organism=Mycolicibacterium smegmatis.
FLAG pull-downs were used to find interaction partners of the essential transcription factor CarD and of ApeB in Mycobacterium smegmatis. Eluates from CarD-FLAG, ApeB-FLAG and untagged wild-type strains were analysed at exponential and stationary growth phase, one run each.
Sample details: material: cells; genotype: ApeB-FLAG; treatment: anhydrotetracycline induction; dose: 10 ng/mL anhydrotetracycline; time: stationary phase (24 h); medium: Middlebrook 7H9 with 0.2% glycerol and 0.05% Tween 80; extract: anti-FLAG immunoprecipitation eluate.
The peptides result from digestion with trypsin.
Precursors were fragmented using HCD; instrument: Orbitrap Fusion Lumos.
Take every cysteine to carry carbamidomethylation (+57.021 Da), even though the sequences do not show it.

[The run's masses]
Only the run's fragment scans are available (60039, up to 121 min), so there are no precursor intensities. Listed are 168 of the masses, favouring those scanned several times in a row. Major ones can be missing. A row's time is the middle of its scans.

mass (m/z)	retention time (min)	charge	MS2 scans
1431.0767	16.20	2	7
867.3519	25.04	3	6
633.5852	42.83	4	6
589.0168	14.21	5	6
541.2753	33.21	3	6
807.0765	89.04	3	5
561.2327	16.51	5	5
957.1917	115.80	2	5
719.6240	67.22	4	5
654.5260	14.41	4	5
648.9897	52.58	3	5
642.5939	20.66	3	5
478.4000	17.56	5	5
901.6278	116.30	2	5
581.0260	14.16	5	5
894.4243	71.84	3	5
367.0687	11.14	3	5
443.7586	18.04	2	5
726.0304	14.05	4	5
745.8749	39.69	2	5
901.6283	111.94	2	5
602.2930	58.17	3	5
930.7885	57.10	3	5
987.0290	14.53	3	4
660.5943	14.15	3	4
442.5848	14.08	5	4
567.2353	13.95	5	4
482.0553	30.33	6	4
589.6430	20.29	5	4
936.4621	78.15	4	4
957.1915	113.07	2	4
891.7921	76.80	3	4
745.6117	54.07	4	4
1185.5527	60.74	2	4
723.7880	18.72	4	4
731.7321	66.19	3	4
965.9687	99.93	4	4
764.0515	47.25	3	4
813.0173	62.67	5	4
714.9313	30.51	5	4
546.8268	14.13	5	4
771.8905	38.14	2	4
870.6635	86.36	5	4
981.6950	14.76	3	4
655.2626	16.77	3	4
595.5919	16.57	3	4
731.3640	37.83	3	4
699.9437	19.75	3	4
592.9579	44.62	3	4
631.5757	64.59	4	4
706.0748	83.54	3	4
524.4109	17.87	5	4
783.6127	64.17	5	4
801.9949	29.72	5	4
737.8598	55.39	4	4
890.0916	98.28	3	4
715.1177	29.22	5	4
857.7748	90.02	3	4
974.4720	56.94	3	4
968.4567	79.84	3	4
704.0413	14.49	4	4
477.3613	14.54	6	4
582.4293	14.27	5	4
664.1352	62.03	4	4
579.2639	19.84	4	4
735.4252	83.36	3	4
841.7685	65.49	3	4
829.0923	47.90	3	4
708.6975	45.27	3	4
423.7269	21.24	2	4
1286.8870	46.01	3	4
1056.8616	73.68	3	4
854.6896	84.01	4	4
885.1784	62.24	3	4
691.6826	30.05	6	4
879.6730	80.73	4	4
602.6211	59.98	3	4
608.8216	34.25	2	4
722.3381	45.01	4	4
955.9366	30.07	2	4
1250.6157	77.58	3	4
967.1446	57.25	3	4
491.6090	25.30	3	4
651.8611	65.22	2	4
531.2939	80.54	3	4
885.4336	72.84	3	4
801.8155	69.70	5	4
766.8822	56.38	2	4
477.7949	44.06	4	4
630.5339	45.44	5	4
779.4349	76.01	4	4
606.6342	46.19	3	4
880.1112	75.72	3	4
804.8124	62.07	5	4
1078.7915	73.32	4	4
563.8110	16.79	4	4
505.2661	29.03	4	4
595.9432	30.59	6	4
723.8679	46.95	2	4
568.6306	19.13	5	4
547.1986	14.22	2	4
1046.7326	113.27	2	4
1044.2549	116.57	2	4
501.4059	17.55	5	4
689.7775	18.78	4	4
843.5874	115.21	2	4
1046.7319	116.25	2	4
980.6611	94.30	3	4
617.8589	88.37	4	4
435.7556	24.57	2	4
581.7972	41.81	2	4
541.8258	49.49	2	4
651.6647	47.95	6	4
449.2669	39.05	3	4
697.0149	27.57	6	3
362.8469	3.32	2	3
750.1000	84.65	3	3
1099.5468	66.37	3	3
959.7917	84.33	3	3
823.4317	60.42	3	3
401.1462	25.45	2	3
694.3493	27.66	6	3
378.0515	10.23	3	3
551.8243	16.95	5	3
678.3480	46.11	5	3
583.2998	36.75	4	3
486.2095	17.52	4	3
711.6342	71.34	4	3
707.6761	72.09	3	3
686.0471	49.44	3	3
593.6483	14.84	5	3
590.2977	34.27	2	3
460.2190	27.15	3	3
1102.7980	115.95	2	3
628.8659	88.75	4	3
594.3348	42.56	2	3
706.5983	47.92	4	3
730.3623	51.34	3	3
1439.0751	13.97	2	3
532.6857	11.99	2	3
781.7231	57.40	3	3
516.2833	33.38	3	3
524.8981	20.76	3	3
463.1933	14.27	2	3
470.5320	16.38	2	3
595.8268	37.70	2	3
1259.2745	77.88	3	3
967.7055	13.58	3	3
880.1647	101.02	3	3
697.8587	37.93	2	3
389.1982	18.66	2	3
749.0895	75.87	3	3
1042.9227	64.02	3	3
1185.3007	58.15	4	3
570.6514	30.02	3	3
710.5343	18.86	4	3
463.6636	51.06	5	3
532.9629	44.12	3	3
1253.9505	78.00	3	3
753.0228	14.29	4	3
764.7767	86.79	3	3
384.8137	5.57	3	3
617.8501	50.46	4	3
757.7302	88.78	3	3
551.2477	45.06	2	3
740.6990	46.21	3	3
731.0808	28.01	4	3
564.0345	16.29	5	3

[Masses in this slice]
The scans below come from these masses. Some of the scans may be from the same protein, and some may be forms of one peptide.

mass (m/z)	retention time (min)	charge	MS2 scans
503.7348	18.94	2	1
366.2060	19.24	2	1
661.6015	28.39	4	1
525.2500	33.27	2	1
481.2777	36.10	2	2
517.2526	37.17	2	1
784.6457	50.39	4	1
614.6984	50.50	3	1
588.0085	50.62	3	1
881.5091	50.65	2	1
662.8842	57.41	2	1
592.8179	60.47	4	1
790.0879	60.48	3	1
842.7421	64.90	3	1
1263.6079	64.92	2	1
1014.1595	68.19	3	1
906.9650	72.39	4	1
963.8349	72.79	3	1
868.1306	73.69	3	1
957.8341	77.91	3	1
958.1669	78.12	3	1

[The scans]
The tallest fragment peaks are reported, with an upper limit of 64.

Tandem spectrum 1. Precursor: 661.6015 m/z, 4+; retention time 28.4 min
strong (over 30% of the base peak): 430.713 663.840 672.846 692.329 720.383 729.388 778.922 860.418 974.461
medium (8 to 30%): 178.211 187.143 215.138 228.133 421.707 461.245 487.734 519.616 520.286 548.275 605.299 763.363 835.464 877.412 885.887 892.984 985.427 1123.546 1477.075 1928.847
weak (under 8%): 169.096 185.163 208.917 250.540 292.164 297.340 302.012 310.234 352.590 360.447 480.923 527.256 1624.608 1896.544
Peak annotations: 860.418 is y10, 729.388 is b14^2, 778.922 is b15^2, 692.329 is y8, 720.383 is b14-18^2, 672.846 is b13^2, 663.840 is b13-18^2, 430.713 is y10^2, 974.461 is y11, 763.363 is y9, 605.299 is y7, 228.133 is internal IN, 835.464 is b16^2, 421.707 is y10-18^2, 461.245 is y5, 548.275 is y6, 487.734 is y11^2, 215.138 is internal TL, 187.143 is internal TL-28, 519.616 is b15^3, 169.096 is internal AP, 292.164 is b2
Potential peptides:
1. YKTAPRPEGSGVTLVINPASGSGTGAR (confidence 90%)

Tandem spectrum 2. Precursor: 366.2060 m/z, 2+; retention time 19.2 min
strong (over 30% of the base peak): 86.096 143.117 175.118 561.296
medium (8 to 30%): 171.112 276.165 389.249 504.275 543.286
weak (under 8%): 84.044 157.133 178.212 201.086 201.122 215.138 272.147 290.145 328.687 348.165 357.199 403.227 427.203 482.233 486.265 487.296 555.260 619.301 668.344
Peak annotations: 143.117 is a2, 561.296 is y5, 86.096 is imm L/I, 175.118 is y1, 171.112 is b2, 543.286 is y5-18, 504.275 is y4, 272.147 is y5-18^2, 403.227 is y3, 290.145 is y2, 357.199 is precursor-18^2, 215.138 is internal TL, 328.687 is y6-18^2, 486.265 is y4-18
Potential peptides:
1. GLGTLDR (confidence 85%)

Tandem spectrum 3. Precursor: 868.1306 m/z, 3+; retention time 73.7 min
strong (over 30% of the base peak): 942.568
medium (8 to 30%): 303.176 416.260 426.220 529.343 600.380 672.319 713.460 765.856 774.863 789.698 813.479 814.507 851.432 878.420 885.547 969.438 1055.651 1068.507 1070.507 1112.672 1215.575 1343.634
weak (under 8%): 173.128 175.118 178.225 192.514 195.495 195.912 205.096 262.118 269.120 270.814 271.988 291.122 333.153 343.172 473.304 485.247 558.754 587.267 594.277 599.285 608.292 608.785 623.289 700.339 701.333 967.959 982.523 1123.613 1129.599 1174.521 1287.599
Peak annotations: 942.568 is y10, 814.507 is y8, 885.547 is y9, 1112.672 is y12, 600.380 is y6, 1068.507 is b11, 529.343 is y5, 713.460 is y7, 1343.634 is b14, 1055.651 is y11, 672.319 is b14^2, 303.176 is y3, 969.438 is b10, 1215.575 is b12, 416.260 is y4, 700.339 is b7, 608.292 is b12^2, 175.118 is y1, 599.285 is b12-18^2, 333.153 is internal AGFG, 205.096 is internal GF, 262.118 is internal GFG
Potential peptides:
1. VATGAHYPGDVFAGFGIGATIAILGAR (confidence 99%)

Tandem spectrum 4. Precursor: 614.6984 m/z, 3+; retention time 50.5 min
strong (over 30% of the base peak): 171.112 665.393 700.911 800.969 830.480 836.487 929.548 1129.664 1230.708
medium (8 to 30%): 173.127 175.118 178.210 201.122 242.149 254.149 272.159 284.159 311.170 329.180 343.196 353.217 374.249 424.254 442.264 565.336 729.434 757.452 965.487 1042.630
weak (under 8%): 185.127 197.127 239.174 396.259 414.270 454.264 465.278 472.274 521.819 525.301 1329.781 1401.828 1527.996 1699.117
Peak annotations: 836.487 is y16^2, 700.911 is y13^2, 830.480 is y7, 929.548 is y8, 171.112 is b2, 800.969 is y15^2, 665.393 is y12^2, 1230.708 is y11, 1129.664 is y10, 757.452 is y14^2, 1042.630 is y9, 729.434 is y6, 242.149 is b3, 565.336 is y10^2, 254.149 is internal IAS-18, 343.196 is internal ASLA, 272.159 is internal IAS, 424.254 is b5-18, 374.249 is y3, 175.118 is y1, 173.127 is internal SL-28, 311.170 is b4-18, 329.180 is b4, 442.264 is b5, 201.122 is internal SL, 521.819 is y9^2, 414.270 is a5, 185.127 is internal IA, 1329.781 is y12, 465.278 is y8^2
Potential peptides:
1. GIASLAVTSLVTNQIAKR (confidence 99%)

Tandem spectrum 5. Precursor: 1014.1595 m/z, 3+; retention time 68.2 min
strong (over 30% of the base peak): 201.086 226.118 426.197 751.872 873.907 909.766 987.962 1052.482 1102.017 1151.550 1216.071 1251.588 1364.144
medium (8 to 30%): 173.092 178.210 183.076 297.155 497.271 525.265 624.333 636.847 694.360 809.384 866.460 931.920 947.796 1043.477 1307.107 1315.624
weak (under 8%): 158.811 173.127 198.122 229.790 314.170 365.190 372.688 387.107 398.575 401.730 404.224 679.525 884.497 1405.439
Peak annotations: 1102.017 is y19^2, 909.766 is y24^3, 1364.144 is y24^2, 1251.588 is y22^2, 226.118 is internal PQ, 1151.550 is y20^2, 1052.482 is y18^2, 201.086 is b2, 426.197 is internal PQAE, 1216.071 is y21^2, 751.872 is y13^2, 873.907 is y15^2, 987.962 is y17^2, 297.155 is internal PQA, 636.847 is y11^2, 525.265 is internal PQAEV, 1307.107 is y23-17^2, 1043.477 is y18-18^2, 694.360 is y12^2, 1315.624 is y23^2, 173.092 is a2, 809.384 is y14^2, 624.333 is internal PQAEVV, 183.076 is b2-18, 884.497 is y8-17, 314.170 is b3, 404.224 is y4, 401.730 is y7^2, 198.122 is internal PQ-28
Potential peptides:
1. EALPQAEVVELDEDDDIEEVLREAASR (confidence 99%)

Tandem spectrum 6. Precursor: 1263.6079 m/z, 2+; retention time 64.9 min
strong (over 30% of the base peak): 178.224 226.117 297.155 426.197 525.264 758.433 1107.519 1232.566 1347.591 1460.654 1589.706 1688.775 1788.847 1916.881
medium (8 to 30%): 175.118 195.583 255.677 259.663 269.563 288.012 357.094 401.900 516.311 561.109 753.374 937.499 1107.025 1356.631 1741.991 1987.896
Peak annotations: 426.197 is internal PQAE, 226.117 is internal PQ, 1589.706 is y13, 525.264 is internal PQAEV, 1347.591 is y11, 297.155 is internal PQA, 1107.519 is y19^2 13C, 1232.566 is y10, 1688.775 is y14, 1460.654 is y12, 758.433 is y6, 1916.881 is y16, 937.499 is b9, 516.311 is y4, 1107.025 is y19^2, 175.118 is y1, 1987.896 is y17
Potential peptides:
1. EALPQAEVVELDEDDDIEEVLR (confidence 99%)

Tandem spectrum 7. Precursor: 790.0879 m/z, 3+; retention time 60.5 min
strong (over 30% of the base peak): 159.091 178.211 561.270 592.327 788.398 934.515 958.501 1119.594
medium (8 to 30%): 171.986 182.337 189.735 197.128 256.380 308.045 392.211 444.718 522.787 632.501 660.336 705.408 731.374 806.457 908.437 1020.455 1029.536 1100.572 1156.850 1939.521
Peak annotations: 788.398 is y9, 561.270 is y6, 958.501 is y11, 159.091 is imm W, 731.374 is y8, 1029.536 is y12, 1100.572 is y13, 660.336 is y7
Potential peptides:
1. AADHSKLWFVIAAGLGAVGGNSAR (confidence 90%)

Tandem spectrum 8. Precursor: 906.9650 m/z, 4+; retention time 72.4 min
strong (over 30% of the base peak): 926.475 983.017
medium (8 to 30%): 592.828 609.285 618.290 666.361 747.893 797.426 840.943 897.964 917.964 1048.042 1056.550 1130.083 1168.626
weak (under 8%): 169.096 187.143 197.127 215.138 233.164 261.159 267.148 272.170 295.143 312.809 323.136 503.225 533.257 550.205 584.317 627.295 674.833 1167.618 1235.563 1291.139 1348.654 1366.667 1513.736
Peak annotations: 926.475 is y17^2, 983.017 is y18^2, 1130.083 is y20^2, 1056.550 is y19^2, 917.964 is y17-17^2, 747.893 is y13^2, 897.964 is y16^2, 797.426 is y14^2, 840.943 is y15^2, 592.828 is y11^2, 618.290 is b11-18^2, 666.361 is y12^2, 1048.042 is y19-17^2, 1168.626 is y11-17 13C, 674.833 is b12-18^2, 215.138 is b2, 1167.618 is y11-17, 627.295 is b11^2, 261.159 is internal LF, 187.143 is a2, 295.143 is internal FF, 1235.563 is b11-18, 1366.667 is b12, 233.164 is internal LF-28, 267.148 is internal FF-28, 1348.654 is b12-18, 1513.736 is b13, 272.170 is y2, 533.257 is b9^2, 584.317 is y11-17^2, 169.096 is internal AP, 197.127 is b2-18
Potential peptides:
1. ITYDDKTVETSLFFLGNSVYFPSGFAPSLRPR (confidence 90%)

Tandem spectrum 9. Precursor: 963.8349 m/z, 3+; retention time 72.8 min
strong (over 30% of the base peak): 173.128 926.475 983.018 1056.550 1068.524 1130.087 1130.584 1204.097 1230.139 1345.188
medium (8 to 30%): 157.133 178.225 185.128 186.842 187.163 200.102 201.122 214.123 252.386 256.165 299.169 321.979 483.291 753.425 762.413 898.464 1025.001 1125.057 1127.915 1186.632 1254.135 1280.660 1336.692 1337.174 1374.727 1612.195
Relative to scan 8, this peptide measures about 735.35 Da lighter. Shared peaks include scan 8's y17^2, y18^2, y19^2 and y20^2.
Peak annotations: 1130.584 is y20^2 13C, 926.475 is y17^2, 173.128 is a2, 1130.087 is y20^2, 1056.550 is y19^2, 983.018 is y18^2, 1230.139 is y22^2, 1345.188 is y24^2, 1186.632 is y21^2, 1280.660 is y23^2, 201.122 is b2
Potential peptides:
1. TVETSLFFLGNSVYFPSGFAPSLRPR (confidence 90%)

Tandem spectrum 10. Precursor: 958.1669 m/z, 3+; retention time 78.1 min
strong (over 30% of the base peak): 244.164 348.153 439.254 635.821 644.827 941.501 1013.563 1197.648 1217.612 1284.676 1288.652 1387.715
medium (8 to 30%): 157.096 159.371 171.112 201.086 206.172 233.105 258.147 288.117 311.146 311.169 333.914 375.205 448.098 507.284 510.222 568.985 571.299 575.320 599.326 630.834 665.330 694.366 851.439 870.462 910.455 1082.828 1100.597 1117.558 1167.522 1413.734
Peak annotations: 1197.648 is y11, 244.164 is y2, 644.827 is b12^2, 635.821 is b12-18^2, 439.254 is internal PLLD, 1013.563 is y9, 1387.715 is b13, 941.501 is b9, 348.153 is internal FEA, 1284.676 is y12, 1217.612 is b11, 1288.652 is b12, 575.320 is y5, 1100.597 is y10, 507.284 is y9^2, 311.169 is b4-18, 694.366 is b13^2, 288.117 is internal AES, 201.086 is internal EA, 599.326 is y11^2, 1413.734 is y13, 375.205 is y3, 171.112 is b2
Potential peptides:
1. GLGTLDREVFEAVAESPSPLLDSLMPK as its M+1 isotope (confidence 99%)

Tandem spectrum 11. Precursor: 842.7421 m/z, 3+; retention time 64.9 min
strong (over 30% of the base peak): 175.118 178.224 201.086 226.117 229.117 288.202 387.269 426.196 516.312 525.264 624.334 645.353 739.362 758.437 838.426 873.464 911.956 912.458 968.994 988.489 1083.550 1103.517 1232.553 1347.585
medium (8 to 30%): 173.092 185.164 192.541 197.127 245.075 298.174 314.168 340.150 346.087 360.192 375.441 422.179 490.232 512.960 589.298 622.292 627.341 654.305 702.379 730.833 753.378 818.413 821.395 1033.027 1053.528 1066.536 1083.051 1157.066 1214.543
Same neutral mass as scan 6, at another charge and at about the same time. The peaks in common include scan 6's y1, y4, y6, y10 and y11.
Peak annotations: 645.353 is y5, 988.489 is y8, 1103.517 is y9, 758.437 is y6, 1347.585 is y11, 426.196 is internal PQAE, 516.312 is y4, 226.117 is internal PQ, 201.086 is b2, 739.362 is b7, 175.118 is y1, 288.202 is y2, 387.269 is y3, 525.264 is internal PQAEV, 838.426 is b8, 873.464 is y7, 1232.553 is y10, 229.117 is internal EV, 624.334 is internal PQAEVV, 1066.536 is b10, 821.395 is b8-17, 245.075 is internal DE, 627.341 is y5-18, 730.833 is y12^2, 314.168 is b3, 1214.543 is y10-18, 346.087 is internal DDD, 173.092 is a2
Potential peptides:
1. EALPQAEVVELDEDDDIEEVLR (confidence 99%)

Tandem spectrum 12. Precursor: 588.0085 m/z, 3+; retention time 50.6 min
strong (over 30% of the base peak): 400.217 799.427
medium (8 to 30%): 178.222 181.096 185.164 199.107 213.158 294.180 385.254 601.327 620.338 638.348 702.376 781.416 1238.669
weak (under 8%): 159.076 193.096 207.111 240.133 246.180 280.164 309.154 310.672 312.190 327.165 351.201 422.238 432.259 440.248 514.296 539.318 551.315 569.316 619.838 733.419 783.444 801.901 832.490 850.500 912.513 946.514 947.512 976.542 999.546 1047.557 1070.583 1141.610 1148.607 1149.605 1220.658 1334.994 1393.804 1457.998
Peak annotations: 799.427 is y7, 400.217 is y7^2, 185.164 is a2, 213.158 is b2, 1238.669 is y12, 702.376 is y6, 294.180 is internal PTI-18, 601.327 is y5, 781.416 is y7-18, 181.096 is internal PT-18, 385.254 is y3, 199.107 is internal PT, 240.133 is internal PAA, 440.248 is internal PAASL, 619.838 is y12^2, 551.315 is internal PTIPAA, 312.190 is internal PTI, 159.076 is internal AS, 832.490 is b9-18, 327.165 is internal PAAS, 999.546 is y9, 514.296 is y4, 850.500 is b9, 1070.583 is y10, 912.513 is y8, 1220.658 is y12-18, 1141.610 is y11
Potential peptides:
1. IVPTIPAASLPTSEPLR (confidence 99%)

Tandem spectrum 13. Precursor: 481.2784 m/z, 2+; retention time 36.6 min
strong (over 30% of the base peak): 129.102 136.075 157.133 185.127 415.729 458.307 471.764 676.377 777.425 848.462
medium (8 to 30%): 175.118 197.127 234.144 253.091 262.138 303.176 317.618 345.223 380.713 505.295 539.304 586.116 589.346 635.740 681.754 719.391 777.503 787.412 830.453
Peak annotations: 777.425 is y7, 157.133 is a2, 458.307 is y4, 185.127 is b2, 848.462 is y8, 676.377 is y6, 415.729 is y8-18^2, 589.346 is y5, 345.223 is y3, 175.118 is y1, 830.453 is y8-18
Potential peptides:
1. IATSMLLGR (confidence 99%)

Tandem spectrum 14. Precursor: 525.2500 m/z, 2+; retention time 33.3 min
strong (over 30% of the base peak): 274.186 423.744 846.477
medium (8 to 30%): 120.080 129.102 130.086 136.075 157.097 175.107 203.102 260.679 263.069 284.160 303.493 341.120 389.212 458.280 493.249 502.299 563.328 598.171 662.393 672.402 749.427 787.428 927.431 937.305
Peak annotations: 274.186 is y2, 787.428 is y7, 672.402 is y6, 502.299 is y4, 389.212 is y3, 263.069 is b2, 493.249 is precursor-64^2
Potential peptides:
1. M[Oxidation]DDGLIDVR (confidence 99%)
Likely co-fragmented peptide: TTPSVVAFAR, charge 2, m/z 524.79; its peaks: 203.102 is b2, 563.328 is y5, 662.393 is y6, 749.427 is y7, 846.477 is y8

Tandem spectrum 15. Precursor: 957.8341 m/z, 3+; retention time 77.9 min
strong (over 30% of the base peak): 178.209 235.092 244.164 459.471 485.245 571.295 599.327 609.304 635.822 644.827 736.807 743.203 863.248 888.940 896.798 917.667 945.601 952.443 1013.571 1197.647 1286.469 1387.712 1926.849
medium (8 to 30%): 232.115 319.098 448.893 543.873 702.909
Peak annotations: 244.164 is y2, 1197.647 is y11, 1013.571 is y9, 644.827 is b12^2, 599.327 is y11^2, 1387.712 is b13, 609.304 is b11^2, 635.822 is b12-18^2
Potential peptides:
1. GLGTLDREVFEAVAESPSPLLDSLMPK (confidence 60%)

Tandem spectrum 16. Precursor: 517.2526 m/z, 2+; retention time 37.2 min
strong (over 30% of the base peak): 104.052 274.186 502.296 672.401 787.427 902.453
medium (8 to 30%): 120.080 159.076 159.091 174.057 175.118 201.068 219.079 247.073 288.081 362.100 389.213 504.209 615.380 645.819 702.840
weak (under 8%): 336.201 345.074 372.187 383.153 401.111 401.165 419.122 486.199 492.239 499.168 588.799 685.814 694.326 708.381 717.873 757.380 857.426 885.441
Relative to scan 14, the neutral mass is about 15.99 Da lighter. The peaks in common include scan 14's y2, y3, y4, y6 and y7. Moved by the same mass: scan 14's b2 to 247.073.
Peak annotations: 274.186 is y2, 787.427 is y7, 104.052 is imm M, 902.453 is y8, 672.401 is y6, 502.296 is y4, 247.073 is b2, 389.213 is y3, 219.079 is a2, 175.118 is y1, 615.380 is y5, 288.081 is internal DDG, 362.100 is b3, 401.165 is internal DDGL, 419.122 is b4, 401.111 is b4-18, 372.187 is y3-17
Potential peptides:
1. MDDGLIDVR (confidence 99%)

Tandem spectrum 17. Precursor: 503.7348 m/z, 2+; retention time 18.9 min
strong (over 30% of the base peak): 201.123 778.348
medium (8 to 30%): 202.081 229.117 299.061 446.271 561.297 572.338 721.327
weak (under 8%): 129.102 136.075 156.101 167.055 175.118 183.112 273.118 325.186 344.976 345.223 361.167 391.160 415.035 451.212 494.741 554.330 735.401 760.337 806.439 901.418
Peak annotations: 201.123 is a2, 778.348 is y7, 561.297 is y5, 229.117 is b2, 446.271 is y4, 721.327 is y6, 175.118 is y1, 345.223 is y3, 361.167 is y6^2, 760.337 is y7-18
Potential peptides:
1. DIGCDTVAR (confidence 99%)

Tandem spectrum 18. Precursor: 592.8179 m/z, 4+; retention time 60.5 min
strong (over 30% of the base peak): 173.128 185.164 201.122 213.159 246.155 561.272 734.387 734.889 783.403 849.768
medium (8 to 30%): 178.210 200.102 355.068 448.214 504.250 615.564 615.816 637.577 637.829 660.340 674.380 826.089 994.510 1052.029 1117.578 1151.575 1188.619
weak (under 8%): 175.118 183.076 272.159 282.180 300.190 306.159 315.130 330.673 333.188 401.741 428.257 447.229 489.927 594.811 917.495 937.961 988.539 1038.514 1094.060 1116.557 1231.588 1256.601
Peak annotations: 561.272 is y6, 246.155 is y2, 734.889 is b14^2 13C, 734.387 is b14^2, 660.340 is y7, 504.250 is y5, 200.102 is internal AAG, 330.673 is y7^2, 175.118 is y1, 447.229 is y4, 1038.514 is b9-18, 333.188 is y3, 489.927 is b14^3
Potential peptides:
1. AADHSKLWFVIAAGLGAVGGNSAR (confidence 90%)

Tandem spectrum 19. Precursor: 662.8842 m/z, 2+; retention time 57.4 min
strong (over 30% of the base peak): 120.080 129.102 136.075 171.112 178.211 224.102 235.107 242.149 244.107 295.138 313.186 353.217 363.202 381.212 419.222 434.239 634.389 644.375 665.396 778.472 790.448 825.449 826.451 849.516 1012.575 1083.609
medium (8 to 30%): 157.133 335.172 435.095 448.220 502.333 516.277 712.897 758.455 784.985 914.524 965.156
Peak annotations: 1012.575 is y8, 665.396 is y5, 171.112 is b2, 849.516 is y7, 242.149 is b3, 778.472 is y6, 1083.609 is y9, 136.075 is imm Y, 313.186 is b4, 502.333 is y4
Potential peptides:
1. VAAAYALYLTLR (confidence 99%)

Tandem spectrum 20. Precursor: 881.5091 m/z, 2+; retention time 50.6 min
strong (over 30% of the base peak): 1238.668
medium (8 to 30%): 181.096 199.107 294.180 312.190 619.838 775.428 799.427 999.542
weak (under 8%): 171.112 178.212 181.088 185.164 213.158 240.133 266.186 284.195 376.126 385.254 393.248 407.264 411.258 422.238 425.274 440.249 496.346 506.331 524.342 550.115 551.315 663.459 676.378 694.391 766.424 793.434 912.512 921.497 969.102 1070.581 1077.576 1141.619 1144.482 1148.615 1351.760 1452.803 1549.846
The same neutral mass as scan 12, at another charge and at about the same time. The peaks in common include scan 12's y3, y7, y8, y9, y10, y11, y12 and y12^2.
Peak annotations: 1238.668 is y12, 294.180 is internal PTI-18, 799.427 is y7, 181.096 is internal PT-18, 775.428 is y15^2, 199.107 is internal PT, 619.838 is y12^2, 312.190 is internal PTI, 999.542 is y9, 506.331 is b5-18, 393.248 is b4-18, 385.254 is y3, 185.164 is a2, 1070.581 is y10, 676.378 is y13^2, 213.158 is b2, 524.342 is b5, 1549.846 is y15, 912.512 is y8, 411.258 is b4, 240.133 is internal PAA, 551.315 is internal PTIPAA, 440.249 is internal PAASL, 1141.619 is y11, 1351.760 is y13, 496.346 is a5, 171.112 is internal PT-28, 766.424 is y15-18^2, 1452.803 is y14
Potential peptides:
1. IVPTIPAASLPTSEPLR (confidence 99%)

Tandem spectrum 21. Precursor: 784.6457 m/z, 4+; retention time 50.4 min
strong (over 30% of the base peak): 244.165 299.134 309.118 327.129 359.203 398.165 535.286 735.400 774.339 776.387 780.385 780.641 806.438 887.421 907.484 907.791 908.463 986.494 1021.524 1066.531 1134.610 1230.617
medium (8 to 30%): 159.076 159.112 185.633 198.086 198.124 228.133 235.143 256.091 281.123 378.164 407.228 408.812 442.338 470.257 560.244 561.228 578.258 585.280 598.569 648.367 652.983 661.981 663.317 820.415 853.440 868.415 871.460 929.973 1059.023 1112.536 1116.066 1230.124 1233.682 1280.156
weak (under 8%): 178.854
Peak annotations: 244.165 is y2, 327.129 is b4-17, 735.400 is y7, 398.165 is b5-17, 535.286 is y5, 1066.531 is y19^2, 1021.524 is y10, 907.484 is y9, 774.339 is b8-18, 359.203 is y7-18^2, 806.438 is y8, 1134.610 is y11, 887.421 is b9-18, 780.385 is precursor-17^4, 780.641 is precursor-17^4 13C, 907.791 is y24^3, 1230.617 is y22^2 13C, 986.494 is b10-18, 853.440 is y23^3, 407.228 is y3, 929.973 is y17^2, 820.415 is y22^3, 648.367 is y6, 560.244 is b6-18, 378.164 is internal YVD, 1233.682 is y12, 1116.066 is y20^2, 561.228 is b6-17, 1230.124 is y22^2, 256.091 is b3-17, 228.133 is internal LN, 578.258 is b6, 159.076 is internal SA
Potential peptides:
1. QGSAAYVDLVCLNDKHMVLNTASIGAYPK (confidence 99%)

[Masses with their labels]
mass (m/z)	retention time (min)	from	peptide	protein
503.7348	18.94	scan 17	DIGCDTVAR	Phosphoesterase PA-phosphatase related protein (I7G3N2)
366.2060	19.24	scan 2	GLGTLDR	Phosphoesterase PA-phosphatase related protein (I7G3N2)
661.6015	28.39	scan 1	YKTAPRPEGSGVTLVINPASGSGTGAR	Phosphoesterase PA-phosphatase related protein (I7G3N2)
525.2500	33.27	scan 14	M[Oxidation]DDGLIDVR	Phosphoesterase PA-phosphatase related protein (I7G3N2)
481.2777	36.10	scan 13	IATSMLLGR	Phosphoesterase PA-phosphatase related protein (I7G3N2)
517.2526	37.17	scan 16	MDDGLIDVR	Phosphoesterase PA-phosphatase related protein (I7G3N2)
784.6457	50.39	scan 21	QGSAAYVDLVCLNDKHMVLNTASIGAYPK	Phosphoesterase PA-phosphatase related protein (I7G3N2)
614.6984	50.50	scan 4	GIASLAVTSLVTNQIAKR	Phosphoesterase PA-phosphatase related protein (I7G3N2)
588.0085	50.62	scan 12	IVPTIPAASLPTSEPLR	Phosphoesterase PA-phosphatase related protein (I7G3N2)
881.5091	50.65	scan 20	IVPTIPAASLPTSEPLR	Phosphoesterase PA-phosphatase related protein (I7G3N2)
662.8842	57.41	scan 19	VAAAYALYLTLR	Phosphoesterase PA-phosphatase related protein (I7G3N2)
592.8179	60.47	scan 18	AADHSKLWFVIAAGLGAVGGNSAR	Phosphoesterase PA-phosphatase related protein (I7G3N2)
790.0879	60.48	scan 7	AADHSKLWFVIAAGLGAVGGNSAR	Phosphoesterase PA-phosphatase related protein (I7G3N2)
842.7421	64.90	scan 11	EALPQAEVVELDEDDDIEEVLR	Phosphoesterase PA-phosphatase related protein (I7G3N2)
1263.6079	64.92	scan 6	EALPQAEVVELDEDDDIEEVLR	Phosphoesterase PA-phosphatase related protein (I7G3N2)
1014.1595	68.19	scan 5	EALPQAEVVELDEDDDIEEVLREAASR	Phosphoesterase PA-phosphatase related protein (I7G3N2)
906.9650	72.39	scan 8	ITYDDKTVETSLFFLGNSVYFPSGFAPSLRPR	Phosphoesterase PA-phosphatase related protein (I7G3N2)
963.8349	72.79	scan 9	TVETSLFFLGNSVYFPSGFAPSLRPR	Phosphoesterase PA-phosphatase related protein (I7G3N2)
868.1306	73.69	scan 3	VATGAHYPGDVFAGFGIGATIAILGAR	Phosphoesterase PA-phosphatase related protein (I7G3N2)
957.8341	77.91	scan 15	GLGTLDREVFEAVAESPSPLLDSLMPK (uncertain)	Phosphoesterase PA-phosphatase related protein (I7G3N2), if the peptide is right
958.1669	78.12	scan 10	GLGTLDREVFEAVAESPSPLLDSLMPK as its M+1 isotope	Phosphoesterase PA-phosphatase related protein (I7G3N2)

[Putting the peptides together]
- Scans 1, 2, 3, 4, 5, 6, 7, 8, 9, 10, 11, 12, 13, 14, 16, 17, 18, 19, 20 and 21: 16 peptides of Phosphoesterase PA-phosphatase related protein (MSMEI_0618, I7G3N2). These scans cover residues 9-35, 39-62, 68-85, 150-220, 227-253, 294-302, 309-337, 353-364, 371-411 and 424-432 of its 487 residues. Scan 15 may belong here too.